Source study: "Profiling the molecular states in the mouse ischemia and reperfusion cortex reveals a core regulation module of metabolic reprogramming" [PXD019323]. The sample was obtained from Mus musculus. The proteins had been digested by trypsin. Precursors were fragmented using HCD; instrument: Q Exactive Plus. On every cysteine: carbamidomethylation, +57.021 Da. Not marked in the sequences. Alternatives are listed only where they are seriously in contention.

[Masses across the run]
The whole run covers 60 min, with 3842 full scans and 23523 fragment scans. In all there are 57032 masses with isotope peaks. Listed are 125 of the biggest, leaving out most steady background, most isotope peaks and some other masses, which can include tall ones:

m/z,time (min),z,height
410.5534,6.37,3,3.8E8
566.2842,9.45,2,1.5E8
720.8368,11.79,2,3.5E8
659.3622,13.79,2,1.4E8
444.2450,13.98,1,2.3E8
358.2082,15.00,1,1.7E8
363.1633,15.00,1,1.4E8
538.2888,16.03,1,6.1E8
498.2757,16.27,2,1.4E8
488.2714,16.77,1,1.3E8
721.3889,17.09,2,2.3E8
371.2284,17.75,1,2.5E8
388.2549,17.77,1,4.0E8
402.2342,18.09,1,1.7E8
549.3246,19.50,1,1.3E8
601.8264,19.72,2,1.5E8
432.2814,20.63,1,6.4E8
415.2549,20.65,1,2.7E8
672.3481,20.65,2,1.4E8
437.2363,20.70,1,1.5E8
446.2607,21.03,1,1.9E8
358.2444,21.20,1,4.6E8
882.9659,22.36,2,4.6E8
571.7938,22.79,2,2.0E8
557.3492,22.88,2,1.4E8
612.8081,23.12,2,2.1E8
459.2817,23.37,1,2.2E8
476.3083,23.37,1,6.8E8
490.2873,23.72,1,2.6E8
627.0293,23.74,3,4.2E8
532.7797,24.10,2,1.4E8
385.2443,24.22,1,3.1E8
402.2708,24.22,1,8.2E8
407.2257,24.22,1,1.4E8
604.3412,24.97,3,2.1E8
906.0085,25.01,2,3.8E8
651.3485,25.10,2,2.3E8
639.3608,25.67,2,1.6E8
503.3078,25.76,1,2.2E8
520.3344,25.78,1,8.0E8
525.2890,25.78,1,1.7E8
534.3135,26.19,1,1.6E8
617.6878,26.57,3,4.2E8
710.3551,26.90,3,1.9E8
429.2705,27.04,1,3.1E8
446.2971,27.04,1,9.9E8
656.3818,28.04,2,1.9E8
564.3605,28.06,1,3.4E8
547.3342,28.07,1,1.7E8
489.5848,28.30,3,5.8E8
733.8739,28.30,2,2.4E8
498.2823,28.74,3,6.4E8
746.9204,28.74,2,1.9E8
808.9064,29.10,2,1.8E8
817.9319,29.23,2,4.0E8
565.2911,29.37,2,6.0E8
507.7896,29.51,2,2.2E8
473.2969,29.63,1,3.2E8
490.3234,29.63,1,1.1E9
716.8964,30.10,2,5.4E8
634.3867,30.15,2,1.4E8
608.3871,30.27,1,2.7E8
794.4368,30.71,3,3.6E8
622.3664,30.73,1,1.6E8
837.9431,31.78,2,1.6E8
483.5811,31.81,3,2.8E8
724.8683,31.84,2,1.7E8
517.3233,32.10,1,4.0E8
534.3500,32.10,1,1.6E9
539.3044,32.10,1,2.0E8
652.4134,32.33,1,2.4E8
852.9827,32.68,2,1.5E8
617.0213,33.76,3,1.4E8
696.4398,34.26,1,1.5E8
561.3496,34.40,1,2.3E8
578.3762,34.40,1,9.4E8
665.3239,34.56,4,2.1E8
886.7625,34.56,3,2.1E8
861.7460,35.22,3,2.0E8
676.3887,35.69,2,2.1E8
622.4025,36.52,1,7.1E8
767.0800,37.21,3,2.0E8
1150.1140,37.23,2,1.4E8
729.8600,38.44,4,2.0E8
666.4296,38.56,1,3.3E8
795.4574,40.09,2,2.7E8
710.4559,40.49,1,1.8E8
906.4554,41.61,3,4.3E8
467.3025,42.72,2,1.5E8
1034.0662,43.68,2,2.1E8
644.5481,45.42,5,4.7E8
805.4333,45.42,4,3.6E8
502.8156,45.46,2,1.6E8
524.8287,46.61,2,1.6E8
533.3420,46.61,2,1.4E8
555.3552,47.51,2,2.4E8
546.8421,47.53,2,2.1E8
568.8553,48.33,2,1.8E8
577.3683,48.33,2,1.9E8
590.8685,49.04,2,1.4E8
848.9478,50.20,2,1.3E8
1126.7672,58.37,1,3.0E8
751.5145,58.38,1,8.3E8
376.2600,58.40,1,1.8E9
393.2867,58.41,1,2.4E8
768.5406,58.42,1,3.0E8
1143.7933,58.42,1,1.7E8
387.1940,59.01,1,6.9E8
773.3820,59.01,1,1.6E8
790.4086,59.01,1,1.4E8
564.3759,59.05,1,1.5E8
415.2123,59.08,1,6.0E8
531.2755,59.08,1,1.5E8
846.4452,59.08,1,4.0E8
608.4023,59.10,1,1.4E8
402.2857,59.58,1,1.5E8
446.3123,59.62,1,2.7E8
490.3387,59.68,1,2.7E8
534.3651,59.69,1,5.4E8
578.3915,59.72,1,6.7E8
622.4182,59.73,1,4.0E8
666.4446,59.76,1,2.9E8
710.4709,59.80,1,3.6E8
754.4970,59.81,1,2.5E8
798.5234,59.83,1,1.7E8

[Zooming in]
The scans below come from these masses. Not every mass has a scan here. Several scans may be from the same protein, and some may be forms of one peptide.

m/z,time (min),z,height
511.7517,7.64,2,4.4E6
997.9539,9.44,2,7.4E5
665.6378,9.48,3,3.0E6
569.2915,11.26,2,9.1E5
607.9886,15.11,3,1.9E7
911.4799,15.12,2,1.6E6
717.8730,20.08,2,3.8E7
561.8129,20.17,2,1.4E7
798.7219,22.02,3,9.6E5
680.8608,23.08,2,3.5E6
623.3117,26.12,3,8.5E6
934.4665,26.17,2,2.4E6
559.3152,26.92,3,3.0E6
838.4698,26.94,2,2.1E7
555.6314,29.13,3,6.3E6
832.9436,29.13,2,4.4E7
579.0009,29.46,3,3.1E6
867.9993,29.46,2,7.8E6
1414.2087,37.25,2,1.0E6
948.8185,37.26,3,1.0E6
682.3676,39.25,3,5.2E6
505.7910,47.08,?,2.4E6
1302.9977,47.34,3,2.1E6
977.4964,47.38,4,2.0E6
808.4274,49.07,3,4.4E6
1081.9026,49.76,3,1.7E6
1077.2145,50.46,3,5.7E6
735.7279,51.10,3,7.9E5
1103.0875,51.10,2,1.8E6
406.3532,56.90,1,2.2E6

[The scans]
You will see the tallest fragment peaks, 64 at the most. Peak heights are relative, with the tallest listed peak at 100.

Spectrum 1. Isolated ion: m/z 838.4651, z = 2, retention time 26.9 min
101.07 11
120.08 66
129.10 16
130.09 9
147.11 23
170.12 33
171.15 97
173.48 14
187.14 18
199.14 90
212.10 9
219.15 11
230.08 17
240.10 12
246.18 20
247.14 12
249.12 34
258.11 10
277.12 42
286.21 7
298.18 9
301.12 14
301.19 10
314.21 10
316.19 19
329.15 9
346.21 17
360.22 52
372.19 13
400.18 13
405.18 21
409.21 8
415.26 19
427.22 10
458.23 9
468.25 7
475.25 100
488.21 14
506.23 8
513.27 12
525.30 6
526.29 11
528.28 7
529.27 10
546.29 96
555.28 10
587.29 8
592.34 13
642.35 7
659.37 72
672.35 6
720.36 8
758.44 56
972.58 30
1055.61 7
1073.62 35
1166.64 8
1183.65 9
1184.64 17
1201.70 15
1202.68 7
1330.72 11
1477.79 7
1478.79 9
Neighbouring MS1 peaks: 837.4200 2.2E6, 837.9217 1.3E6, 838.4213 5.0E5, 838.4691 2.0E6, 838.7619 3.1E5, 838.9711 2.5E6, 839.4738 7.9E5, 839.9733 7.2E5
ID: VVFEQTK(hib)VIADNVK
Probability: 90%
Protein: Triosephosphate isomerase (Tpi1, P17751)
Ions assigned: 101.07 imm Q; 120.08 imm F; 129.10 y1-H2O; 130.09 y1-NH3; 147.11 y1; 171.15 a2; 199.14 b2; 219.15 internal VF-CO; 230.08 internal DN; 240.10 internal EQ-H2O; 246.18 y2; 247.14 internal VF; 249.12 internal FE-CO; 258.11 internal EQ; 277.12 internal FE; 286.21 internal K(hib)V-CO; 298.18 internal TK(hib)-H2O; 301.12 internal ADN; 314.21 internal K(hib)V; 316.19 internal TK(hib); 329.15 internal DNV; 346.21 b3; 360.22 y3; 400.18 internal ADNV; 405.18 internal FEQ; 415.26 internal TK(hib)V; 458.23 y4-NH3; 475.25 b4; 506.23 internal FEQT; 528.28 y5-H2O; 529.27 y5-NH3; 546.29 y5; 592.34 b10-H2O++; 642.35 y6-NH3; 659.37 y6; 758.44 y7; 972.58 y8; 1055.61 y9-H2O; 1073.62 y9; 1330.72 y11; 1477.79 y12; 1478.79 y12 isotope

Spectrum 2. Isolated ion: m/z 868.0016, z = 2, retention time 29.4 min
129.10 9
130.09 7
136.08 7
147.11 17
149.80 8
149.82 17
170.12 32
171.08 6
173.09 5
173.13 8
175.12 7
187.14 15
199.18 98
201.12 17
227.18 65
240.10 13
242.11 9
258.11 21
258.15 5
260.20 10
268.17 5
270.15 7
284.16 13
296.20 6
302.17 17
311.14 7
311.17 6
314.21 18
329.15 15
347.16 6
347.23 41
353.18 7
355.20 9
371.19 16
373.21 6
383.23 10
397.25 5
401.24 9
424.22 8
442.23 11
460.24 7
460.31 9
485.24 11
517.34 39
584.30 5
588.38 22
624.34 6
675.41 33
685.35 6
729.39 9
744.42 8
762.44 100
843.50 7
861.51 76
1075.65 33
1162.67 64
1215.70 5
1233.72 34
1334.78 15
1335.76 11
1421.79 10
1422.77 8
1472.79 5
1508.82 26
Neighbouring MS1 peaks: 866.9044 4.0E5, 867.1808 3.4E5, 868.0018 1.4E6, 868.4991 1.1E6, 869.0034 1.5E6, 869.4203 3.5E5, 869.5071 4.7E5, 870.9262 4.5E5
ID: ILSSTASK(hib)VSSAGLSLK
Probability: 90%
Protein: Alpha-internexin (Ina, P46660)
Ions assigned: 129.10 y1-H2O; 130.09 y1-NH3; 147.11 y1; 173.09 internal TA; 173.13 internal LS-CO; 199.18 a2; 201.12 internal LS; 227.18 b2; 258.15 internal GLS; 260.20 y2; 284.16 internal SK(hib)-H2O; 296.20 b3-H2O; 302.17 internal SK(hib); 314.21 b3; 347.16 internal SSTA; 347.23 y3; 373.21 y8-NH3++; 383.23 b4-H2O; 401.24 b4; 460.31 y4; 517.34 y5; 588.38 y6; 675.41 y7; 729.39 b15-H2O++; 744.42 y8-H2O; 762.44 y8; 843.50 y9-H2O; 861.51 y9; 1075.65 y10; 1162.67 y11; 1215.70 y12-H2O; 1233.72 y12; 1421.79 y14; 1508.82 y15

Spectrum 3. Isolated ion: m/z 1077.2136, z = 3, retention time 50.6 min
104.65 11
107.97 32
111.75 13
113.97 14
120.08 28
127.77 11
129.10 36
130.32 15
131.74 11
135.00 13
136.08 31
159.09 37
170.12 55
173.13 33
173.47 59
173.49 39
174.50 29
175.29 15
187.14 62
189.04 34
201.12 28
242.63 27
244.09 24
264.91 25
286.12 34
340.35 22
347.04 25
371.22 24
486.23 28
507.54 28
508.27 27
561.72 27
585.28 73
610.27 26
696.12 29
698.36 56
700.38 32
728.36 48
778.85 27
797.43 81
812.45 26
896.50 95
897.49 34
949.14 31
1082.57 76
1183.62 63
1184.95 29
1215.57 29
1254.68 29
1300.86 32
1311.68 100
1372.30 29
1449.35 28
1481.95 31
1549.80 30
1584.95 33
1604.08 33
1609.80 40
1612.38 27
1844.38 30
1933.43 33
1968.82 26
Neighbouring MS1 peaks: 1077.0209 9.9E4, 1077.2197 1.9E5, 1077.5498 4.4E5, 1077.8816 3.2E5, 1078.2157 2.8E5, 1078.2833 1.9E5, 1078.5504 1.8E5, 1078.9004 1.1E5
ID: VTN(deam)GAFTGEISPGMIK(hib)DLGATWVVLGHSER
Probability: 40%
Protein: Triosephosphate isomerase (Tpi1, P17751), if the peptide is right
Ions assigned: 120.08 imm F; 159.09 imm W; 173.13 a2; 201.12 b2; 244.09 internal N(deam)GA; 286.12 internal PGM; 585.28 y5; 698.36 y6; 728.36 internal PGMIK(hib)D; 797.43 y7; 896.50 y8; 1082.57 y9; 1183.62 y10; 1215.57 b13-NH3; 1311.68 y12

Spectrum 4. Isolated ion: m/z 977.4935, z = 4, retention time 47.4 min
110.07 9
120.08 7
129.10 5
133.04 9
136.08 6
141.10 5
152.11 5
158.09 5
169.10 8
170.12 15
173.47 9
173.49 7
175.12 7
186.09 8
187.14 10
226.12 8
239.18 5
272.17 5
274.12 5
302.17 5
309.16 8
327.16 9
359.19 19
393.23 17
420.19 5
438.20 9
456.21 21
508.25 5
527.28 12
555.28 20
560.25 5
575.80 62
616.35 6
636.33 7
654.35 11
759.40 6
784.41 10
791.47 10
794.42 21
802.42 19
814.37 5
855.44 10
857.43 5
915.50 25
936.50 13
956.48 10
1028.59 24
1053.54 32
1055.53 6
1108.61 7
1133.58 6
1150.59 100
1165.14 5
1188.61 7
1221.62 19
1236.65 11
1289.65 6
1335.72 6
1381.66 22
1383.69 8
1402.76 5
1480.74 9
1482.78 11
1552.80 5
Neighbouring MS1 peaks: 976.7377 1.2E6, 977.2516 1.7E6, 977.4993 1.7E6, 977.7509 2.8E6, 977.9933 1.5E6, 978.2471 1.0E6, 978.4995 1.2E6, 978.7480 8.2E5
ID: KK(hib)CLGELICTLNAAN(deam)VPAGTEVVCAPPTAYIDFAR
Probability: 25%
Other possibilities: KK(hib)CLGELICTLNAANVPAGTEVVCAPPTAYIDFAR isolated at M+1 5%
Protein: Triosephosphate isomerase (Tpi1, P17751), if the peptide is right
Ions assigned, assuming the first: 120.08 imm F; 133.04 imm C(cam); 136.08 imm Y; 141.10 internal PA-CO; 158.09 y1-NH3; 169.10 internal PA; 175.12 y1; 186.09 internal NA; 226.12 internal PAG; 274.12 internal CL; 302.17 y5-H2O++; 327.16 internal PAGT; 393.23 y3; 456.21 internal PAGTE; 508.25 y4; 527.28 y9++; 555.28 internal PAGTEV; 575.80 y10++; 616.35 b4; 636.33 b10-H2O++; 784.41 y6; 794.42 b13++; 802.42 b6; 855.44 y7; 915.50 b7; 956.48 y8; 1028.59 b8; 1053.54 y9; 1133.58 y10-NH3; 1150.59 y10; 1188.61 b9; 1221.62 y11; 1289.65 b10; 1381.66 y12; 1402.76 b11; 1480.74 y13

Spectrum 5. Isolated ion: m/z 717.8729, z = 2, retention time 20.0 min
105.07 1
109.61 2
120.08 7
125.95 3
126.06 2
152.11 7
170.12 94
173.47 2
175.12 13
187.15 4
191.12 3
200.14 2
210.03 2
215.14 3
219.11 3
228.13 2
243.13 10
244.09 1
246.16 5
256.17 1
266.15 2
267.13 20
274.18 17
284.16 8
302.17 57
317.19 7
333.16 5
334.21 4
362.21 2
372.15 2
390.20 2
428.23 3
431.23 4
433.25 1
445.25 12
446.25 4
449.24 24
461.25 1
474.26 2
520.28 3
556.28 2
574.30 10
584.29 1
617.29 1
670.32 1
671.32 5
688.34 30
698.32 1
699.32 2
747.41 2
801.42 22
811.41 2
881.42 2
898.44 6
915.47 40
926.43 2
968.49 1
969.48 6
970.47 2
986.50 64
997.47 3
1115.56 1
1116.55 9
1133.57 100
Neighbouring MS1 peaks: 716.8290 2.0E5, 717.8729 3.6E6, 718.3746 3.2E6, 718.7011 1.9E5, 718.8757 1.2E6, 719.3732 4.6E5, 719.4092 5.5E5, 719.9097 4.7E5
ID: SK(hib)FANLNEQAAR
Probability: 90%
Protein: Alpha-internexin (Ina, P46660)
Ions assigned: 120.08 imm F; 175.12 y1; 191.12 internal FA-CO; 200.14 internal NL-CO; 219.11 internal FA; 228.13 internal NL; 244.09 internal NE; 246.16 y2; 274.18 a2; 284.16 b2-H2O; 302.17 b2; 317.19 y3; 333.16 internal FAN; 334.21 internal K(hib)F-CO; 362.21 internal K(hib)F; 372.15 internal NEQ; 428.23 y4-NH3; 431.23 b7++; 433.25 internal K(hib)FA; 445.25 y4; 449.24 b3; 520.28 b4; 556.28 y5-H2O; 574.30 y5; 617.29 b5-NH3; 671.32 y6-NH3; 688.34 y6; 747.41 b6; 801.42 y7; 898.44 y8-NH3; 915.47 y8; 968.49 y9-H2O; 969.48 y9-NH3; 986.50 y9; 1115.56 y10-H2O; 1116.55 y10-NH3; 1133.57 y10

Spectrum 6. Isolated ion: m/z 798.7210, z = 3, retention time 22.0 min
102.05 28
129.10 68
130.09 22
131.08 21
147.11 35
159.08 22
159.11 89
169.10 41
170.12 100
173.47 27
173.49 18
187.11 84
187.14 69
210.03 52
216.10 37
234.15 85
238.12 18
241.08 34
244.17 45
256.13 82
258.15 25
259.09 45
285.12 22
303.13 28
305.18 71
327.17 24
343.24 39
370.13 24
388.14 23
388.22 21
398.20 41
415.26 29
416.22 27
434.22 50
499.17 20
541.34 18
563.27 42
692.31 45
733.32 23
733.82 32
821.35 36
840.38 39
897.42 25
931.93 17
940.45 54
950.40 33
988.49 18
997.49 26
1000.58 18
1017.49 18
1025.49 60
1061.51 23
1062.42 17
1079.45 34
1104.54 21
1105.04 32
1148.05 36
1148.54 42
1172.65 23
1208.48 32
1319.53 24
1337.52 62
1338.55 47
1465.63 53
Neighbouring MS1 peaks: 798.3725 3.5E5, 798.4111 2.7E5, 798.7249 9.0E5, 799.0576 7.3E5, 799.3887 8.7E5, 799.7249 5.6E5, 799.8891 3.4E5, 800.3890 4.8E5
ID: VSSAGLSLK(hib)KEEEEEEEEASK
Probability: 85%
Protein: Alpha-internexin (Ina, P46660)
Ions assigned: 102.05 imm E; 129.10 y1-H2O; 130.09 y1-NH3; 131.08 internal SA-CO; 147.11 y1; 159.08 internal SA; 159.11 a2; 169.10 b2-H2O; 187.11 b2; 216.10 internal SAG; 234.15 y2; 241.08 internal EE-H2O; 256.13 b3-H2O; 258.15 internal KE; 259.09 internal EE; 303.13 internal SSAG; 305.18 y3; 327.17 b4-H2O; 343.24 internal K(hib)K; 370.13 internal EEE-H2O; 388.14 internal EEE; 415.26 internal SLK(hib); 416.22 y4-H2O; 434.22 y4; 563.27 y5; 692.31 y6; 733.32 y12++; 733.82 y12++ isotope; 821.35 y7; 840.38 y13++; 931.93 y15-NH3++; 940.45 y15++; 950.40 y8; 1025.49 y17++; 1062.42 y9-NH3; 1079.45 y9; 1104.54 y19++; 1105.04 y19++ isotope; 1148.05 y20++; 1208.48 y10; 1319.53 y11-H2O; 1337.52 y11; 1465.63 y12

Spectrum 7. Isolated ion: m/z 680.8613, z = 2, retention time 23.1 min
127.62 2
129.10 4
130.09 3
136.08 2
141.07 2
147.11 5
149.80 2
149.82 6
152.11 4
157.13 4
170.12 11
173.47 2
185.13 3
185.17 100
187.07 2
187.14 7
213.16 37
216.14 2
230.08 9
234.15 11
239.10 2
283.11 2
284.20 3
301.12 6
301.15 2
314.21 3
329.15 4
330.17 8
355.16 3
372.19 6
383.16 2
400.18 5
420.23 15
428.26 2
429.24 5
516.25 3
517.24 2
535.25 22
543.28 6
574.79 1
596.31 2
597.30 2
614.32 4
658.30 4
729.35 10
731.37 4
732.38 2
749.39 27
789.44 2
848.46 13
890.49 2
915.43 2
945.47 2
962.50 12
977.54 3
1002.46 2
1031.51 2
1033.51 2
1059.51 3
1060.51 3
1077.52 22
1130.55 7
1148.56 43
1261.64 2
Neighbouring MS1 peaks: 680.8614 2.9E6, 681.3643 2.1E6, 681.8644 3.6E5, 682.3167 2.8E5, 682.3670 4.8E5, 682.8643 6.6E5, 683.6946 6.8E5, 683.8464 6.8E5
ID: VIADNVK(hib)DWSK
Probability: 90%
Protein: Triosephosphate isomerase (Tpi1, P17751)
Ions assigned: 129.10 y1-H2O; 130.09 y1-NH3; 147.11 y1; 157.13 internal IA-CO; 185.13 internal IA; 185.17 a2; 187.07 internal AD; 213.16 b2; 216.14 y2-H2O; 230.08 internal DN; 234.15 y2; 284.20 b3; 301.12 internal ADN; 314.21 internal VK(hib); 329.15 internal DNV; 330.17 internal K(hib)D; 400.18 internal ADNV; 420.23 y3; 429.24 internal VK(hib)D; 516.25 internal K(hib)DW; 517.24 y4-H2O; 535.25 y4; 543.28 internal DNVK(hib); 574.79 y9++; 731.37 y5-H2O; 749.39 y5; 848.46 y6; 945.47 y7-NH3; 962.50 y7; 1059.51 y8-H2O; 1060.51 y8-NH3; 1077.52 y8; 1130.55 y9-H2O; 1148.56 y9

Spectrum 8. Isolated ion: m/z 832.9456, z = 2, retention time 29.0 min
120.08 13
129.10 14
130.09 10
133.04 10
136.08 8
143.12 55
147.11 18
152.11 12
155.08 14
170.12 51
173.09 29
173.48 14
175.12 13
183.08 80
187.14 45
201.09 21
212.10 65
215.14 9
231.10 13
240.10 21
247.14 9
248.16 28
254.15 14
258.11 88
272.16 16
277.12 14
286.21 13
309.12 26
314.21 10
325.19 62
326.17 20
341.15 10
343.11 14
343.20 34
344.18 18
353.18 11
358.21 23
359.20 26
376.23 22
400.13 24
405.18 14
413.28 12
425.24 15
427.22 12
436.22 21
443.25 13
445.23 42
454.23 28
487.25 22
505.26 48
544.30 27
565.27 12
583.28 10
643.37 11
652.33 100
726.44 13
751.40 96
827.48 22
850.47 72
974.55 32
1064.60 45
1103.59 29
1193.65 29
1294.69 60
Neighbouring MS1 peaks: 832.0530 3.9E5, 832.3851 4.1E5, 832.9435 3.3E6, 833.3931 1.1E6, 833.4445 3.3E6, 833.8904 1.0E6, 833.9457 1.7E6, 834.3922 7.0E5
ID: EAGITEK(hib)VVFEQTK
Probability: 90%
Protein: Triosephosphate isomerase (Tpi1, P17751)
Ions assigned: 120.08 imm F; 129.10 y1-H2O; 130.09 y1-NH3; 147.11 y1; 173.09 a2; 183.08 b2-H2O; 187.14 internal IT-CO; 201.09 b2; 215.14 internal IT; 231.10 internal TE; 240.10 b3-H2O; 247.14 internal VF; 248.16 y2; 254.15 internal GIT-H2O; 258.11 b3; 272.16 internal GIT; 277.12 internal FE; 286.21 internal K(hib)V-CO; 314.21 internal K(hib)V; 343.20 internal AGIT; 344.18 internal EK(hib); 353.18 b4-H2O; 358.21 y3-H2O; 359.20 y3-NH3; 405.18 internal FEQ; 413.28 internal K(hib)VV; 425.24 internal EK(hib)V-H2O; 427.22 internal TEK(hib)-H2O; 443.25 internal EK(hib)V; 445.23 internal TEK(hib); 454.23 b5-H2O; 487.25 y4-H2O; 505.26 y4; 544.30 internal TEK(hib)V; 583.28 b6-H2O; 652.33 y5; 751.40 y6; 850.47 y7; 1064.60 y8; 1193.65 y9; 1294.69 y10

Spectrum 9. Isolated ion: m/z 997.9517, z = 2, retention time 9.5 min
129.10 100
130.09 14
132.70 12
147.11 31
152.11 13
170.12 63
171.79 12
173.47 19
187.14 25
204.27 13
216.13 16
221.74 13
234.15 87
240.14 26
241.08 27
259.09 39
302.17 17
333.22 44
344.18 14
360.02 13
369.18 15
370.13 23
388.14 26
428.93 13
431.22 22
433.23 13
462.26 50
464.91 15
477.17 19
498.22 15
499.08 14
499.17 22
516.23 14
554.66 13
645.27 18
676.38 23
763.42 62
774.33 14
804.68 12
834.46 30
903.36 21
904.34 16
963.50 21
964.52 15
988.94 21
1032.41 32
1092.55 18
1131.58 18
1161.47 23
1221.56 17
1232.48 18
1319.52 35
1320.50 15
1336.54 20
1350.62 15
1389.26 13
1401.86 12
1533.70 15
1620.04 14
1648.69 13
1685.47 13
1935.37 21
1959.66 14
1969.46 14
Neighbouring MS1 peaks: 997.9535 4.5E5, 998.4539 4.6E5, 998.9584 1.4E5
ID: KEEEEEEEEASK(hib)EVSK
Probability: 90%
Protein: Alpha-internexin (Ina, P46660)
Ions assigned: 129.10 y1-H2O; 130.09 y1-NH3; 147.11 y1; 216.13 y2-H2O; 234.15 y2; 240.14 b2-H2O; 241.08 internal EE-H2O; 259.09 internal EE; 302.17 internal SK(hib); 333.22 y3; 344.18 internal K(hib)E; 369.18 b3-H2O; 370.13 internal EEE-H2O; 388.14 internal EEE; 431.22 internal SK(hib)E; 462.26 y4; 498.22 b4-H2O; 516.23 b4; 645.27 b5; 676.38 y5; 763.42 y6; 774.33 b6; 834.46 y7; 903.36 b7; 963.50 y8; 988.94 prec-H2O++; 1032.41 b8; 1092.55 y9; 1232.48 b10; 1319.52 b11; 1350.62 y11

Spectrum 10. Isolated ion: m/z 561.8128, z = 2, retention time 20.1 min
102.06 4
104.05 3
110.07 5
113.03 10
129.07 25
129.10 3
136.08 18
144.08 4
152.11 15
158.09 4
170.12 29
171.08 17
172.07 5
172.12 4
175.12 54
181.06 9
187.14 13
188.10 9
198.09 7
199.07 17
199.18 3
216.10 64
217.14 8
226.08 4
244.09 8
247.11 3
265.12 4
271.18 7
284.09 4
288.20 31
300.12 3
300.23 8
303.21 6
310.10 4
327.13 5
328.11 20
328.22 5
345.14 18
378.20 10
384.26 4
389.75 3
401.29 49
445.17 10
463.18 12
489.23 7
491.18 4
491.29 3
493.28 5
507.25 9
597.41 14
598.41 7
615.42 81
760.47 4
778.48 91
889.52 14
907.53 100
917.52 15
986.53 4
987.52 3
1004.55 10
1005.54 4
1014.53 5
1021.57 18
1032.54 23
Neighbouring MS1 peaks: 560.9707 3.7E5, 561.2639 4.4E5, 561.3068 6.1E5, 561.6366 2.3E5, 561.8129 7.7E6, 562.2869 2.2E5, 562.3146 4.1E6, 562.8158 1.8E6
ID: TNEYK(hib)IIR
Probability: 90%
Protein: Alpha-internexin (Ina, P46660)
Ions assigned: 102.06 imm E; 136.08 imm Y; 158.09 y1-NH3; 175.12 y1; 188.10 a2; 198.09 b2-H2O; 199.07 b2-NH3; 216.10 b2; 226.08 internal NE-H2O; 244.09 internal NE; 271.18 y2-NH3; 288.20 y2; 300.23 internal K(hib)I-CO; 327.13 b3-H2O; 328.11 b3-NH3; 328.22 internal K(hib)I; 345.14 b3; 378.20 internal YK(hib); 384.26 y3-NH3; 389.75 y5++; 401.29 y3; 489.23 internal EYK(hib)-H2O; 491.18 b4-NH3; 491.29 internal YK(hib)I; 507.25 internal EYK(hib); 597.41 y4-H2O; 615.42 y4; 778.48 y5; 889.52 y6-H2O; 907.53 y6; 1004.55 y7-NH3; 1021.57 y7

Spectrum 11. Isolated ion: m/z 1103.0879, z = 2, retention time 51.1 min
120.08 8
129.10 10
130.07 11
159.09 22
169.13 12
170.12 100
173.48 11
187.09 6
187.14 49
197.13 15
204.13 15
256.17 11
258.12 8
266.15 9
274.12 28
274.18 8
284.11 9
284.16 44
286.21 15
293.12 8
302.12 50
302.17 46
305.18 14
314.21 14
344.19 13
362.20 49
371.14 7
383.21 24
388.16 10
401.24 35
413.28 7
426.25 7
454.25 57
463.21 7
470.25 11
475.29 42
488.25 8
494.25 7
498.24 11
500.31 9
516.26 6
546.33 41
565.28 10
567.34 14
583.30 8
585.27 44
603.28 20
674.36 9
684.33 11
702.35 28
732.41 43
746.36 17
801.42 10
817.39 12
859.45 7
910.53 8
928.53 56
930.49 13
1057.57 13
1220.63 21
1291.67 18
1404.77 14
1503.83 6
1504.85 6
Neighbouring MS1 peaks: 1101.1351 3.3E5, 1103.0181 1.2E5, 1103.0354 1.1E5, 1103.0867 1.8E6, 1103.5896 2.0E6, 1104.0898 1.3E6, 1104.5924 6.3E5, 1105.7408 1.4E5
ID: DWSK(hib)VVLAYEPVWAIGTGK
Probability: 90%
Protein: Triosephosphate isomerase (Tpi1, P17751)
Ions assigned: 129.10 y1-H2O; 159.09 imm W; 169.13 internal PV-CO; 197.13 internal PV; 204.13 y2; 258.12 internal WA; 274.12 a2; 274.18 internal SK(hib)-CO; 284.11 b2-H2O; 284.16 internal SK(hib)-H2O; 286.21 internal K(hib)V-CO; 293.12 internal YE; 302.12 b2; 302.17 internal SK(hib); 305.18 y3; 314.21 internal K(hib)V; 344.19 y4-H2O; 362.20 y4; 371.14 b3-H2O; 383.21 internal PVW; 401.24 internal SK(hib)V; 413.28 internal K(hib)VV; 454.25 internal PVWA; 475.29 y5; 488.25 internal WSK(hib); 500.31 internal SK(hib)VV; 546.33 y6; 585.27 b4-H2O; 603.28 b4; 674.36 a5; 684.33 b5-H2O; 702.35 b5; 732.41 y7; 801.42 b6; 910.53 y9-H2O; 928.53 y9; 1057.57 y10; 1220.63 y11; 1291.67 y12; 1404.77 y13; 1503.83 y14

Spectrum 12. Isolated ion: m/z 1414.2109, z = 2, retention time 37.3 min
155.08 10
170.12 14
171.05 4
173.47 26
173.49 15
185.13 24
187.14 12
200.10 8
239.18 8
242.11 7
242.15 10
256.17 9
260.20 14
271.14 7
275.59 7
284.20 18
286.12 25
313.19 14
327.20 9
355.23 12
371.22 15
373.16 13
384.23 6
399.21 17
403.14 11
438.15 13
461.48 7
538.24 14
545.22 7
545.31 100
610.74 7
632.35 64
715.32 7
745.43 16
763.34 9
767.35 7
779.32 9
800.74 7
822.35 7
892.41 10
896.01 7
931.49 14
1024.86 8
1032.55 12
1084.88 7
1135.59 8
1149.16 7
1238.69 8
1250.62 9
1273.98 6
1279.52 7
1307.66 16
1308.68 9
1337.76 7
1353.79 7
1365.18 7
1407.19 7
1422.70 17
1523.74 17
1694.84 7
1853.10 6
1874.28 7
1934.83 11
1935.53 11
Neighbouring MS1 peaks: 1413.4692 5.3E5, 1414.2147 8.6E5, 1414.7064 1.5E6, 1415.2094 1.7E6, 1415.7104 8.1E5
ID: IAVAAQNCYK(hib)VTN(deam)GAFTGEISPGMIK
Probability: 40%
Protein: Triosephosphate isomerase (Tpi1, P17751), if the peptide is right
Ions assigned: 155.08 internal PG; 185.13 b2; 200.10 internal AQ; 242.15 internal AVA; 260.20 y2; 271.14 internal AAQ; 284.20 b3; 286.12 internal PGM; 313.19 internal AVAA; 355.23 b4; 373.16 internal SPGM; 399.21 internal PGMI; 438.15 internal NCY; 545.31 y5; 632.35 y6; 745.43 y7; 931.49 y9; 1032.55 y10; 1250.62 y12; 1307.66 y13; 1422.70 y14; 1523.74 y15

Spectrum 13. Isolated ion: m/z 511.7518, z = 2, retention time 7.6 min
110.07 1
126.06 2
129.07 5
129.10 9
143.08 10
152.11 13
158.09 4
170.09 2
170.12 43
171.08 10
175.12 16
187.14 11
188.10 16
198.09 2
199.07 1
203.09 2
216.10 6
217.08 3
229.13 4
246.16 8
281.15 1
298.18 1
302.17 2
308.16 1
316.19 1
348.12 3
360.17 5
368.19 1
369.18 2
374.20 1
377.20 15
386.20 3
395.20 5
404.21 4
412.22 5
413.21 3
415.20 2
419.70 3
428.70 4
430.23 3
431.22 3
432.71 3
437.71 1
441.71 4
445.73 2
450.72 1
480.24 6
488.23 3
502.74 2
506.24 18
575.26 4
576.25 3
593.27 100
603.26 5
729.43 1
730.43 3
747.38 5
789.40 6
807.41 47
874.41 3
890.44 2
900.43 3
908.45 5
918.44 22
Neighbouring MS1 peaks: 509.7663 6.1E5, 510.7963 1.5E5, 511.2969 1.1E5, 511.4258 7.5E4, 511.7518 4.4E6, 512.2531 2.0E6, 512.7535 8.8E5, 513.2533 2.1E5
ID: NTK(hib)SEMAR
Probability: 90%
Protein: Alpha-internexin (Ina, P46660)
Ions assigned: 158.09 y1-NH3; 175.12 y1; 188.10 a2; 198.09 b2-H2O; 199.07 b2-NH3; 203.09 internal MA; 216.10 b2; 217.08 internal SE; 229.13 y2-NH3; 246.16 y2; 298.18 internal TK(hib)-H2O; 302.17 internal K(hib)S; 316.19 internal TK(hib); 348.12 internal SEM; 360.17 y3-NH3; 377.20 y3; 395.20 y6-H2O++; 404.21 y6++; 412.22 b3-H2O; 413.21 b3-NH3; 430.23 b3; 431.22 internal K(hib)SE; 445.73 y7-H2O++; 488.23 y4-H2O; 502.74 prec-H2O++; 506.24 y4; 575.26 y5-H2O; 593.27 y5; 789.40 y6-H2O; 807.41 y6; 890.44 y7-H2O; 908.45 y7

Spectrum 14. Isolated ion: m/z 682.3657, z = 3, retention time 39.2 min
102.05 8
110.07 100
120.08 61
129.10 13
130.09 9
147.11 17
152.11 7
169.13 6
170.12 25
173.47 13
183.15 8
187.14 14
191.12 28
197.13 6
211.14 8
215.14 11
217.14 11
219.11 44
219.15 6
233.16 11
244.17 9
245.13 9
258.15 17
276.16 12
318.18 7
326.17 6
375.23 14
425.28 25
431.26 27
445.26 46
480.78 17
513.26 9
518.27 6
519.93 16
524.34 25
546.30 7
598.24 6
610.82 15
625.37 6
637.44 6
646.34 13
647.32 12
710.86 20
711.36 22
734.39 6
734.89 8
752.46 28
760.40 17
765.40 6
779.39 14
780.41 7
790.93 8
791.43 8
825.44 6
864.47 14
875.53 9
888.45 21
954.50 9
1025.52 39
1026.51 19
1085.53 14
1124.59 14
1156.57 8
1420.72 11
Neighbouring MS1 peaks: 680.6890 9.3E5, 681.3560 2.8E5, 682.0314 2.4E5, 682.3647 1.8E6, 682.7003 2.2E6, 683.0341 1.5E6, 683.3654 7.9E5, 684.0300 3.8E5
ID: FAVFIEK(hib)VHQLETQNR
Probability: 90%
Protein: Alpha-internexin (Ina, P46660)
Ions assigned: 102.05 imm E; 110.07 imm H; 120.08 imm F; 191.12 a2; 219.11 b2; 318.18 b3; 431.26 internal AVFI; 513.26 y8++; 518.27 y4; 647.32 y5; 734.39 y11++; 734.89 y11++ isotope; 760.40 y6; 790.93 y12++; 791.43 y12++ isotope; 864.47 y13++; 888.45 y7; 1025.52 y8; 1124.59 y9

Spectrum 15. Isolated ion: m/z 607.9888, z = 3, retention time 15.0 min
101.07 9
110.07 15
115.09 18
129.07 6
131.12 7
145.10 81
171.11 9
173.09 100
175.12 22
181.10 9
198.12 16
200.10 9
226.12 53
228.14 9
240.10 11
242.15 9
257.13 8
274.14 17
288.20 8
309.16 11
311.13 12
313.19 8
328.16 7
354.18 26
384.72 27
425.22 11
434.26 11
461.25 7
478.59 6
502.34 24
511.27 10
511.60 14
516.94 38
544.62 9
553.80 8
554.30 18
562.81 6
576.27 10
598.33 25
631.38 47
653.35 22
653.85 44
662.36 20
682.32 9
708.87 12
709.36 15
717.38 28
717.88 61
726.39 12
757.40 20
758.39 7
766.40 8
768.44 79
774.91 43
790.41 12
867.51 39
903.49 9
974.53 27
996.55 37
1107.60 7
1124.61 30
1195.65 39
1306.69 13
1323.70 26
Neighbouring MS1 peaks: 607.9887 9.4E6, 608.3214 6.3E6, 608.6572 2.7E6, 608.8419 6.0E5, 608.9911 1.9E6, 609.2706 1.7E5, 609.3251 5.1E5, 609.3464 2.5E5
ID: TATPQQAQEVHEK(hib)LR
Probability: 90%
Protein: Triosephosphate isomerase (Tpi1, P17751)
Ions assigned: 101.07 imm Q; 110.07 imm H; 145.10 a2; 173.09 b2; 175.12 y1; 198.12 internal PQ-CO; 200.10 internal QA; 226.12 internal PQ; 257.13 internal QQ; 274.14 b3; 288.20 y2; 328.16 internal QQA; 354.18 internal PQQ; 384.72 y5++; 425.22 internal PQQA; 434.26 y6++; 502.34 y3; 516.94 y12+++; 553.80 y8-H2O++; 554.30 y8-NH3++; 562.81 y8++; 598.33 y9++; 631.38 y4; 653.35 y10-H2O++; 653.85 y10-NH3++; 662.36 y10++; 682.32 internal PQQAQE; 717.38 y11-H2O++; 717.88 y11-NH3++; 726.39 y11++; 766.40 y12-NH3++; 768.44 y5; 774.91 y12++; 867.51 y6; 996.55 y7; 1124.61 y8; 1195.65 y9; 1306.69 y10-NH3; 1323.70 y10

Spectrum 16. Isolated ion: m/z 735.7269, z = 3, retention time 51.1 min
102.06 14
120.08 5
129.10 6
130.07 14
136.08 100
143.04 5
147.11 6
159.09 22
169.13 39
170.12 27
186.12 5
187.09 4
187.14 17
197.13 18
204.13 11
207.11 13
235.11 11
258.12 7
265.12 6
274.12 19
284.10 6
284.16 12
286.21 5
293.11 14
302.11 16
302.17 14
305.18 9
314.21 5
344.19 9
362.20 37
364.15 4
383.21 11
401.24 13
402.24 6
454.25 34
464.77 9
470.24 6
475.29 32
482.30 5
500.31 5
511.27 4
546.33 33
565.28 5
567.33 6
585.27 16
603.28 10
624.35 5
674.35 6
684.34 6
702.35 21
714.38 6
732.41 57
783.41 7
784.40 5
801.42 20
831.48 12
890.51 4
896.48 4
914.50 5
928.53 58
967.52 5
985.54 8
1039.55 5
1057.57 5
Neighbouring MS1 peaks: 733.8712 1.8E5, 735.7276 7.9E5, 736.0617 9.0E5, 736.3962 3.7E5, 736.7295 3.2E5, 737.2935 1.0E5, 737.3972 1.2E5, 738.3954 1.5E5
Same neutral mass as scan 11, in a different charge state and at about the same time. Recurring here: scan 11's y2, y3, y4, y5, y6, y7, y9 and y10.
ID: DWSK(hib)VVLAYEPVWAIGTGK
Probability: 90%
Protein: Triosephosphate isomerase (Tpi1, P17751)
Ions assigned: 102.06 imm E; 129.10 y1-H2O; 136.08 imm Y; 147.11 y1; 159.09 imm W; 169.13 internal PV-CO; 186.12 y2-H2O; 197.13 internal PV; 204.13 y2; 207.11 internal AY-CO; 235.11 internal AY; 258.12 internal WA; 265.12 internal YE-CO; 274.12 a2; 284.10 b2-H2O; 284.16 internal SK(hib)-H2O; 286.21 internal K(hib)V-CO; 293.11 internal YE; 302.11 b2; 302.17 internal SK(hib); 305.18 y3; 314.21 internal K(hib)V; 344.19 y4-H2O; 362.20 y4; 364.15 internal AYE; 383.21 internal PVW; 401.24 internal SK(hib)V; 454.25 internal PVWA; 464.77 y9++; 475.29 y5; 500.31 internal SK(hib)VV; 546.33 y6; 567.33 internal PVWAI; 585.27 b4-H2O; 603.28 b4; 624.35 internal PVWAIG; 674.35 a5; 684.34 b5-H2O; 702.35 b5; 714.38 y7-H2O; 732.41 y7; 783.41 b6-H2O; 784.40 b6-NH3; 801.42 b6; 831.48 y8; 896.48 b7-H2O; 914.50 b7; 928.53 y9; 967.52 b8-H2O; 985.54 b8; 1039.55 y10-H2O; 1057.57 y10

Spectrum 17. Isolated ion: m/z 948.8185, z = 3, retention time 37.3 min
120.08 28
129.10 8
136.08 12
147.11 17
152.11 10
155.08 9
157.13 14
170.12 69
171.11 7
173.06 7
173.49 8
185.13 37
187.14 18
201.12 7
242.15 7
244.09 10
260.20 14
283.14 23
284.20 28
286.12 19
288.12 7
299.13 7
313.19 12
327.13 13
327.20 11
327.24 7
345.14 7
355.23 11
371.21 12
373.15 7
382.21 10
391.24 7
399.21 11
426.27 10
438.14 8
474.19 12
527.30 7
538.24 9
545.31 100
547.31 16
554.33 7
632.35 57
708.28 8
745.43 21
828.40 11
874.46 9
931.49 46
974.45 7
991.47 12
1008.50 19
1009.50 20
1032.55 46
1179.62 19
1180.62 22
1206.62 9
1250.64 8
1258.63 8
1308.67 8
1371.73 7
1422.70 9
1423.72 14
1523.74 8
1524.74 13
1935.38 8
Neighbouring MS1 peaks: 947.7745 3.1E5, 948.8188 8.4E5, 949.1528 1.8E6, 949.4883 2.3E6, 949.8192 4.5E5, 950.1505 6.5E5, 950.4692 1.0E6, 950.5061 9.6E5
ID: IAVAAQNCYK(hib)VTNGAFTGEISPGM(ox)IK isolated at M+2
Probability: 15%
Other possibilities: IAVAAQNCYKVTNGAFTGEISPGM(ox)IK(hib) isolated at M+2 10%; IAVAAQNCYK(hib)VTN(deam)GAFTGEISPGM(ox)IK isolated at M+1 5%; IAVAAQNCYK(hib)VTNGAFTGEISP(ox)GMIK isolated at M+2 5%
Protein: Triosephosphate isomerase (Tpi1, P17751), if the peptide is right
Ions assigned, assuming the first: 120.08 imm F; 129.10 y1-H2O; 136.08 imm Y; 147.11 y1; 157.13 a2; 185.13 b2; 242.15 internal AVA; 260.20 y2; 284.20 b3; 288.12 internal TGE; 313.19 internal AVAA; 355.23 b4; 426.27 b5; 438.14 internal NCY; 538.24 internal CYK(hib); 554.33 b6; 828.40 b8; 991.47 b9

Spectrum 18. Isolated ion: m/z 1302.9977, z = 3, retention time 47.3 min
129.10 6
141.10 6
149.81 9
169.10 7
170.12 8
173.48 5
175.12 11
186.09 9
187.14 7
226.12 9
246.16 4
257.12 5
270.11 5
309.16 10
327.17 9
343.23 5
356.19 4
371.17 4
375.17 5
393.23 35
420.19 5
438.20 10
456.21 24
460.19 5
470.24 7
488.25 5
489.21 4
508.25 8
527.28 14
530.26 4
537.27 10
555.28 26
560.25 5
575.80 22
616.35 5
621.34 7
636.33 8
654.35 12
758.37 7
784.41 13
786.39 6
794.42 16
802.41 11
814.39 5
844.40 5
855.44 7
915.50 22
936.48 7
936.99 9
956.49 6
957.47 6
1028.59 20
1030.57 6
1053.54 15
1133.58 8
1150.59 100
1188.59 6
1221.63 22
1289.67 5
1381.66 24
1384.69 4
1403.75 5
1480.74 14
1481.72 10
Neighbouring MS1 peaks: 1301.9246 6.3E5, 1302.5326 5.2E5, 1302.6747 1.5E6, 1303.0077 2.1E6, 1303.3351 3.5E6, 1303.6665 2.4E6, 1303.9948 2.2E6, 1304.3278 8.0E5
ID: KK(hib)CLGELICTLNAANVPAGTEVVCAPPTAYIDFAR isolated at M+1
Probability: 65%
Other possibilities: K(hib)KCLGELICTLNAANVPAGTEVVCAPPTAYIDFAR isolated at M+1 5%
Protein: Triosephosphate isomerase (Tpi1, P17751), if the peptide is right
Ions assigned, assuming the first: 141.10 internal PA-CO; 169.10 internal PA; 175.12 y1; 186.09 internal NA; 226.12 internal PAG; 246.16 y2; 257.12 internal NAA; 327.17 internal PAGT; 343.23 b2; 356.19 internal AANV; 371.17 internal NAAN; 375.17 internal K(hib)C; 393.23 y3; 456.21 internal PAGTE; 460.19 internal CLGE; 470.24 y8-NH3++; 488.25 internal K(hib)CL; 489.21 internal CTLN; 508.25 y4; 527.28 y9++; 530.26 internal PPTAY; 555.28 internal PAGTEV; 575.80 y10++; 616.35 b4; 621.34 y5; 636.33 b10-H2O++; 784.41 y6; 794.42 b13++; 802.41 b6; 855.44 y7; 915.50 b7; 936.48 b16++; 936.99 b16++ isotope; 956.49 y8; 1028.59 b8; 1053.54 y9; 1133.58 y10-NH3; 1150.59 y10; 1188.59 b9; 1221.63 y11; 1289.67 b10; 1381.66 y12; 1480.74 y13

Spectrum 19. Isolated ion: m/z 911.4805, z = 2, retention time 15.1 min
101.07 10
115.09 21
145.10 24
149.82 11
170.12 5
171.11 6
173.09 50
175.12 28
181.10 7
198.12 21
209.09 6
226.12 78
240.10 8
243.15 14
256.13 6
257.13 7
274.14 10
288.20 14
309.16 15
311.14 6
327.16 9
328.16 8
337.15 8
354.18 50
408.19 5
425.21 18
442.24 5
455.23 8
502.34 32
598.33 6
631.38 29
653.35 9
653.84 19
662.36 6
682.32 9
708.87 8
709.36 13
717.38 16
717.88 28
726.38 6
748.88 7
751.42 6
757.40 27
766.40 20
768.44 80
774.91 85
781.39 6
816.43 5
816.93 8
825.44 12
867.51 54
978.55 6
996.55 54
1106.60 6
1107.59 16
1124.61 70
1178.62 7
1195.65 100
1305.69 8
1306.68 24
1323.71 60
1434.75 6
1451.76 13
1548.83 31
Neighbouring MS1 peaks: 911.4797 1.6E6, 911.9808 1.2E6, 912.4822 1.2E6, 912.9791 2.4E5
The same neutral mass as scan 15, at another charge and at about the same time. The peaks in common include that scan's y7, y8, y9, y9++, y10, y10++, y11++ and y12++.
ID: TATPQQAQEVHEK(hib)LR
Probability: 90%
Protein: Triosephosphate isomerase (Tpi1, P17751)
Ions assigned: 101.07 imm Q; 145.10 a2; 173.09 b2; 175.12 y1; 198.12 internal PQ-CO; 226.12 internal PQ; 256.13 b3-H2O; 257.13 internal QQ; 274.14 b3; 288.20 y2; 309.16 internal TPQ-H2O; 327.16 internal TPQ; 328.16 internal QQA; 354.18 internal PQQ; 425.21 internal PQQA; 455.23 internal TPQQ; 502.34 y3; 598.33 y9++; 631.38 y4; 653.35 y10-H2O++; 653.84 y10-NH3++; 662.36 y10++; 682.32 internal PQQAQE; 717.38 y11-H2O++; 717.88 y11-NH3++; 726.38 y11++; 751.42 y5-NH3; 766.40 y12-NH3++; 768.44 y5; 774.91 y12++; 816.43 y13-H2O++; 816.93 y13-NH3++; 825.44 y13++; 867.51 y6; 978.55 y7-H2O; 996.55 y7; 1106.60 y8-H2O; 1107.59 y8-NH3; 1124.61 y8; 1178.62 y9-NH3; 1195.65 y9; 1305.69 y10-H2O; 1306.68 y10-NH3; 1323.71 y10; 1434.75 y11-NH3; 1451.76 y11; 1548.83 y12

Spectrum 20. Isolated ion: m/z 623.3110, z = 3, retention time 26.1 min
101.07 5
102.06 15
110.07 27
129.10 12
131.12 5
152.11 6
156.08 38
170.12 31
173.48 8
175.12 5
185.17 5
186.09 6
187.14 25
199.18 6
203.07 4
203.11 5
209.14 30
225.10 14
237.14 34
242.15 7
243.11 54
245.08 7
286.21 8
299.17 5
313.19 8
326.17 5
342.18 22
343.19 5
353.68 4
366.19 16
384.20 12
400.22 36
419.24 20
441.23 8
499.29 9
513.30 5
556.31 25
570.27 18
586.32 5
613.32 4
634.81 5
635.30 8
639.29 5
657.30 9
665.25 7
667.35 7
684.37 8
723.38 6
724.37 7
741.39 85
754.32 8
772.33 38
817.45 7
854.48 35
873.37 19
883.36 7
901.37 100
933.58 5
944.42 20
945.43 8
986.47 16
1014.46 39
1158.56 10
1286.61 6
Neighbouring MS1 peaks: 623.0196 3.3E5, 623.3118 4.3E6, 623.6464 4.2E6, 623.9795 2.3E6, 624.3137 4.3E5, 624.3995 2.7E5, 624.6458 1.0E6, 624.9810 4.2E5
ID: HVFGESDELIGQK(hib)VSH
Probability: 90%
Protein: Triosephosphate isomerase (Tpi1, P17751)
Ions assigned: 101.07 imm Q; 102.06 imm E; 110.07 imm H; 156.08 y1; 186.09 internal GQ; 203.07 internal SD; 209.14 a2; 225.10 y2-H2O; 237.14 b2; 243.11 y2; 245.08 internal DE; 299.17 internal IGQ; 342.18 y3; 366.19 b3-H2O; 384.20 b3; 400.22 internal GQK(hib); 441.23 b4; 499.29 internal GQK(hib)V; 513.30 internal IGQK(hib); 556.31 y4; 570.27 b5; 639.29 b6-H2O; 657.30 b6; 667.35 y5-NH3; 684.37 y5; 723.38 y6-H2O; 741.39 y6; 754.32 b7-H2O; 772.33 b7; 854.48 y7; 873.37 a8; 883.36 b8-H2O; 901.37 b8; 986.47 a9; 1014.46 b9

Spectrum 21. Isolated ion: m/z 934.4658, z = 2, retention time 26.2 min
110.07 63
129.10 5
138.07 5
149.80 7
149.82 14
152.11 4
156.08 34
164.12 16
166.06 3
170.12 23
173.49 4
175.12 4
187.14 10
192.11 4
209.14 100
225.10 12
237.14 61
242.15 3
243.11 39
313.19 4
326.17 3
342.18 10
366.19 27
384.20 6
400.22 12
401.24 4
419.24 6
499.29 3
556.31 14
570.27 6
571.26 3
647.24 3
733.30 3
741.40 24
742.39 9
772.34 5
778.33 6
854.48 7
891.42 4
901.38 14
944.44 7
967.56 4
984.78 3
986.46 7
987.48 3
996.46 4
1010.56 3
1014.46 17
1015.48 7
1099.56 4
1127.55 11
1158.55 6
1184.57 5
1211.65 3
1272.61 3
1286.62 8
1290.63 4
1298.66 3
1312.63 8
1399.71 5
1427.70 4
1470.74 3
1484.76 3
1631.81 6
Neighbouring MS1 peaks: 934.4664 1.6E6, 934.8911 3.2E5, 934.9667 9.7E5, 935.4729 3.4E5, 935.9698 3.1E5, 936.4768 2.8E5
The same neutral mass as scan 20, in a different charge state and at about the same time. The peaks in common include scan 20's b8, b9, y1, y2, y3, y4, y6 and y7.
ID: HVFGESDELIGQK(hib)VSH
Probability: 90%
Protein: Triosephosphate isomerase (Tpi1, P17751)
Ions assigned: 110.07 imm H; 138.07 y1-H2O; 156.08 y1; 209.14 a2; 225.10 y2-H2O; 237.14 b2; 243.11 y2; 342.18 y3; 366.19 b3-H2O; 384.20 b3; 400.22 internal GQK(hib); 499.29 internal GQK(hib)V; 556.31 y4; 570.27 b5; 741.40 y6; 772.34 b7; 854.48 y7; 901.38 b8; 967.56 y8; 986.46 a9; 996.46 b9-H2O; 1014.46 b9; 1127.55 b10; 1184.57 b11; 1298.66 y11; 1312.63 b12; 1427.70 y12; 1631.81 y14

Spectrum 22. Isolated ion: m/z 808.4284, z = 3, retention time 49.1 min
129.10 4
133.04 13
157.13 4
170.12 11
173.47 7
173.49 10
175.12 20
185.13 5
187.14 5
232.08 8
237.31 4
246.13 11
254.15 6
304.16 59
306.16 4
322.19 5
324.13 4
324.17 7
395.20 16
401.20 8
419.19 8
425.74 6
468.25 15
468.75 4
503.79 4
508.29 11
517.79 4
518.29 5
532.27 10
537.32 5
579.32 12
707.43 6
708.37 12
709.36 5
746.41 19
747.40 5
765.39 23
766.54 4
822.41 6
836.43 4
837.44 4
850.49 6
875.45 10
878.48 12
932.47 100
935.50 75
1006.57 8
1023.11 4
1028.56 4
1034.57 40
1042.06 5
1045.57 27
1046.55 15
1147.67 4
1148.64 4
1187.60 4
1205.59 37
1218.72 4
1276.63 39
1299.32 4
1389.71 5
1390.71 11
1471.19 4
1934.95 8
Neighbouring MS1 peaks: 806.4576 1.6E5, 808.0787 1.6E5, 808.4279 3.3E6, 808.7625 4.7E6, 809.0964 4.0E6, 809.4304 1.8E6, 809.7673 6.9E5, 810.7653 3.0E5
ID: VSHALAEGLGVIACIGEK(hib)LDER
Probability: 90%
Protein: Triosephosphate isomerase (Tpi1, P17751)
Ions assigned: 133.04 imm C(cam); 157.13 internal AL-CO; 175.12 y1; 185.13 internal AL; 232.08 internal AC; 304.16 y2; 306.16 b3-H2O; 322.19 internal HAL; 324.17 b3; 395.20 b4; 401.20 internal GEK(hib); 419.19 y3; 468.25 b10++; 508.29 b5; 517.79 b11++; 518.29 b11++ isotope; 532.27 y4; 579.32 b6; 708.37 b7; 746.41 y5; 765.39 b8; 850.49 a9; 875.45 y6; 878.48 b9; 932.47 y7; 935.50 b10; 1006.57 a11; 1034.57 b11; 1042.06 y19-NH3++; 1045.57 y8; 1147.67 b12; 1205.59 y9; 1276.63 y10; 1389.71 y11

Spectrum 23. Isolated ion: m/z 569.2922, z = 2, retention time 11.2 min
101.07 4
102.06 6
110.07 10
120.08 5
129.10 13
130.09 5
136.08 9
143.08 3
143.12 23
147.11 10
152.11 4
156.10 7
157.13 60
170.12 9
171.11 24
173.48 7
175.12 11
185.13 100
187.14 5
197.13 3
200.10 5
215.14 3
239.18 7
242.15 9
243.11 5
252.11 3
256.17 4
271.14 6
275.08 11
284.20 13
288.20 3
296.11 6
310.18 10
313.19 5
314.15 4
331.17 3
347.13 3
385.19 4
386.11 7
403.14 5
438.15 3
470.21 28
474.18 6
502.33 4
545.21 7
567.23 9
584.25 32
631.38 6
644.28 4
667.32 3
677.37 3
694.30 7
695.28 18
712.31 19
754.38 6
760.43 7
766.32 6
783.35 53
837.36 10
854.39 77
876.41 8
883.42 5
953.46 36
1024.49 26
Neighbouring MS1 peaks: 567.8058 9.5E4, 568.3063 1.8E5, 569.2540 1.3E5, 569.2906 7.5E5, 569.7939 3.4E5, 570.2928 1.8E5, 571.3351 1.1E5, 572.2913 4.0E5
ID: IAVAAQNCYK
Probability: 99%
Protein: Triosephosphate isomerase (Tpi1, P17751)
Ions assigned: 101.07 imm Q; 129.10 y1-H2O; 130.09 y1-NH3; 136.08 imm Y; 143.08 internal AA; 143.12 internal AV-CO; 147.11 y1; 157.13 a2; 171.11 internal AV; 185.13 b2; 200.10 internal AQ; 242.15 internal AVA; 243.11 internal QN; 271.14 internal AAQ; 275.08 internal NC; 284.20 b3; 310.18 y2; 313.19 internal AVAA; 314.15 internal AQN; 385.19 internal AAQN; 403.14 internal QNC; 438.15 internal NCY; 470.21 y3; 474.18 internal AQNC; 567.23 y4-NH3; 584.25 y4; 695.28 y5-NH3; 712.31 y5; 766.32 y6-NH3; 783.35 y6; 837.36 y7-NH3; 854.39 y7; 953.46 y8; 1024.49 y9

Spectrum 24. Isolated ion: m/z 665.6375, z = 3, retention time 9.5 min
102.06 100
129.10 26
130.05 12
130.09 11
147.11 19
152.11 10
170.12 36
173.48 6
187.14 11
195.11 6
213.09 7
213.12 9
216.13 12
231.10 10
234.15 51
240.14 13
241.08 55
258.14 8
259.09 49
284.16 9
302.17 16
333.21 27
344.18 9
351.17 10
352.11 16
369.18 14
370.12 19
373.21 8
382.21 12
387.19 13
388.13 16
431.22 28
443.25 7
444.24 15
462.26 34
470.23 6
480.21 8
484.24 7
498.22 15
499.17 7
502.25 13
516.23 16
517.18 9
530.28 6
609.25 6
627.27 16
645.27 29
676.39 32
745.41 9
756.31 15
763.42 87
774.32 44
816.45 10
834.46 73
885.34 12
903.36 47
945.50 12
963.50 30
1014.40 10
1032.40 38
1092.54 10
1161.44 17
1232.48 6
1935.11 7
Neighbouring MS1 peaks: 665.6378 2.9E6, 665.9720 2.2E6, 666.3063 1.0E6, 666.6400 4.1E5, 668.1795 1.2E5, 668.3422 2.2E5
The same neutral mass as scan 9, at another charge and at about the same time. Recurring here: that scan's y2, y3, y4, y5, y6, y7, y8 and y9.
ID: KEEEEEEEEASK(hib)EVSK
Probability: 85%
Other possibilities: EKEEEEEEEASK(hib)EVSK 5%
Protein: Alpha-internexin (Ina, P46660)
Ions assigned, assuming the first: 102.06 imm E; 129.10 y1-H2O; 130.09 y1-NH3; 147.11 y1; 216.13 y2-H2O; 231.10 internal EE-CO; 234.15 y2; 240.14 b2-H2O; 241.08 internal EE-H2O; 258.14 b2; 259.09 internal EE; 284.16 internal SK(hib)-H2O; 302.17 internal SK(hib); 333.21 y3; 344.18 internal K(hib)E; 369.18 b3-H2O; 370.12 internal EEE-H2O; 373.21 y6-H2O++; 382.21 y6++; 387.19 b3; 388.13 internal EEE; 431.22 internal SK(hib)E; 443.25 internal K(hib)EV; 444.24 y4-H2O; 462.26 y4; 498.22 b4-H2O; 502.25 internal EASK(hib); 516.23 b4; 517.18 internal EEEE; 530.28 internal SK(hib)EV; 627.27 b5-H2O; 645.27 b5; 676.39 y5; 745.41 y6-H2O; 756.31 b6-H2O; 763.42 y6; 774.32 b6; 816.45 y7-H2O; 834.46 y7; 885.34 b7-H2O; 903.36 b7; 945.50 y8-H2O; 963.50 y8; 1014.40 b8-H2O; 1032.40 b8; 1092.54 y9; 1161.44 b9; 1232.48 b10

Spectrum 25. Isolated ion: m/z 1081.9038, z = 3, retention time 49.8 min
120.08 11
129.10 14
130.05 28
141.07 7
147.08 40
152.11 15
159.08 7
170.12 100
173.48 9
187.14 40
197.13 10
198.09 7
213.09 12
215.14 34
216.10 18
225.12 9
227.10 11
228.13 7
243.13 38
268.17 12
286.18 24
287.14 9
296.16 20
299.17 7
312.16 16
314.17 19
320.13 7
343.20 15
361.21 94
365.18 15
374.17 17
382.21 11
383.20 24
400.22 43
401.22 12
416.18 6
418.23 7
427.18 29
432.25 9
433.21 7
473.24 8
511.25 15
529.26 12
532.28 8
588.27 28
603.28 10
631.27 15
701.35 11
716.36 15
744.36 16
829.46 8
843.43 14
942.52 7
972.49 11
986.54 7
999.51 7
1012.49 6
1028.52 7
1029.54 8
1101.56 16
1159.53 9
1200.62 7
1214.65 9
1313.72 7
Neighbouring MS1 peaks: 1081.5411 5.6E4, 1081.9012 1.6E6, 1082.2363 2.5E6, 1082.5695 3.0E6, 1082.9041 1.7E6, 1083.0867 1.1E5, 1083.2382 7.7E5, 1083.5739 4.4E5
ID: ELASQPDVDGFLVGGASLKPEFVDIINAK(hib)Q
Probability: 40%
Protein: Triosephosphate isomerase (Tpi1, P17751), if the peptide is right
Ions assigned: 120.08 imm F; 130.05 y1-NH3; 147.08 y1; 198.09 internal GAS-H2O; 215.14 a2; 216.10 internal GAS; 225.12 b2-H2O; 243.13 b2; 286.18 a3; 287.14 internal ASQ; 296.16 b3-H2O; 299.17 internal INA; 312.16 internal PDV; 314.17 b3; 320.13 internal DGF; 343.20 y2-H2O; 361.21 y2; 374.17 internal PEF; 383.20 b4-H2O; 400.22 internal NAK(hib); 427.18 internal PDVD; 432.25 y3; 433.21 internal DGFL; 473.24 internal PEFV; 511.25 b5-H2O; 529.26 b5; 588.27 internal PEFVD; 701.35 internal PEFVDI; 1159.53 b11

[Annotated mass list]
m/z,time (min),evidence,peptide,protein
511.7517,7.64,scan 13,NTK(hib)SEMAR,Ina
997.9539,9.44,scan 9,KEEEEEEEEASK(hib)EVSK,Ina
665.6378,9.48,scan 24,KEEEEEEEEASK(hib)EVSK,Ina
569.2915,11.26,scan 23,IAVAAQNCYK,Tpi1
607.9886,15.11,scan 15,TATPQQAQEVHEK(hib)LR,Tpi1
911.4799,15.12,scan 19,TATPQQAQEVHEK(hib)LR,Tpi1
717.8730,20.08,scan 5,SK(hib)FANLNEQAAR,Ina
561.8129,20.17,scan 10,TNEYK(hib)IIR,Ina
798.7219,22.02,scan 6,VSSAGLSLK(hib)KEEEEEEEEASK,Ina
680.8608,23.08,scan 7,VIADNVK(hib)DWSK,Tpi1
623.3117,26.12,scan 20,HVFGESDELIGQK(hib)VSH,Tpi1
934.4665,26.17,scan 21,HVFGESDELIGQK(hib)VSH,Tpi1
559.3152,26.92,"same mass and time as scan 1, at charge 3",VVFEQTK(hib)VIADNVK,Tpi1
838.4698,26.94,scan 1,VVFEQTK(hib)VIADNVK,Tpi1
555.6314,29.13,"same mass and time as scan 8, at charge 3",EAGITEK(hib)VVFEQTK,Tpi1
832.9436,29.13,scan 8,EAGITEK(hib)VVFEQTK,Tpi1
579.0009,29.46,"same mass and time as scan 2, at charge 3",ILSSTASK(hib)VSSAGLSLK,Ina
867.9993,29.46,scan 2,ILSSTASK(hib)VSSAGLSLK,Ina
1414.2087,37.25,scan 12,IAVAAQNCYK(hib)VTN(deam)GAFTGEISPGMIK (only a guess),"Tpi1, if the peptide is right"
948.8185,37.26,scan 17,IAVAAQNCYK(hib)VTNGAFTGEISPGM(ox)IK isolated at M+2 (only a guess),"Tpi1, if the peptide is right"
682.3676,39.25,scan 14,FAVFIEK(hib)VHQLETQNR,Ina
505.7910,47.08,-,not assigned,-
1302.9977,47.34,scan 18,KK(hib)CLGELICTLNAANVPAGTEVVCAPPTAYIDFAR isolated at M+1 (uncertain),"Tpi1, if the peptide is right"
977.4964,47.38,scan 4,KK(hib)CLGELICTLNAAN(deam)VPAGTEVVCAPPTAYIDFAR (only a guess),"Tpi1, if the peptide is right"
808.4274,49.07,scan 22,VSHALAEGLGVIACIGEK(hib)LDER,Tpi1
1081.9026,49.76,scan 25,ELASQPDVDGFLVGGASLKPEFVDIINAK(hib)Q (only a guess),"Tpi1, if the peptide is right"
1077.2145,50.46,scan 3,VTN(deam)GAFTGEISPGMIK(hib)DLGATWVVLGHSER (only a guess),"Tpi1, if the peptide is right"
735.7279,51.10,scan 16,DWSK(hib)VVLAYEPVWAIGTGK,Tpi1
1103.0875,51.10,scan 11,DWSK(hib)VVLAYEPVWAIGTGK,Tpi1
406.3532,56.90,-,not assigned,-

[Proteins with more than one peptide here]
- Scans 1, 7, 8, 11, 15, 16, 19, 20, 21, 22 and 23: 8 peptides of Triosephosphate isomerase (Tpi1, P17751). These scans cover residues 60-69 and 101-190 of its 249 residues. Scans 3, 4, 12, 17, 18 and 25 may belong here too.
- Scans 2, 5, 6, 9, 10, 13, 14 and 24: 7 peptides of Alpha-internexin (Ina, P46660). These scans cover residues 84-91, 105-120, 289-300, 367-374 and 431-463 of its 501 residues.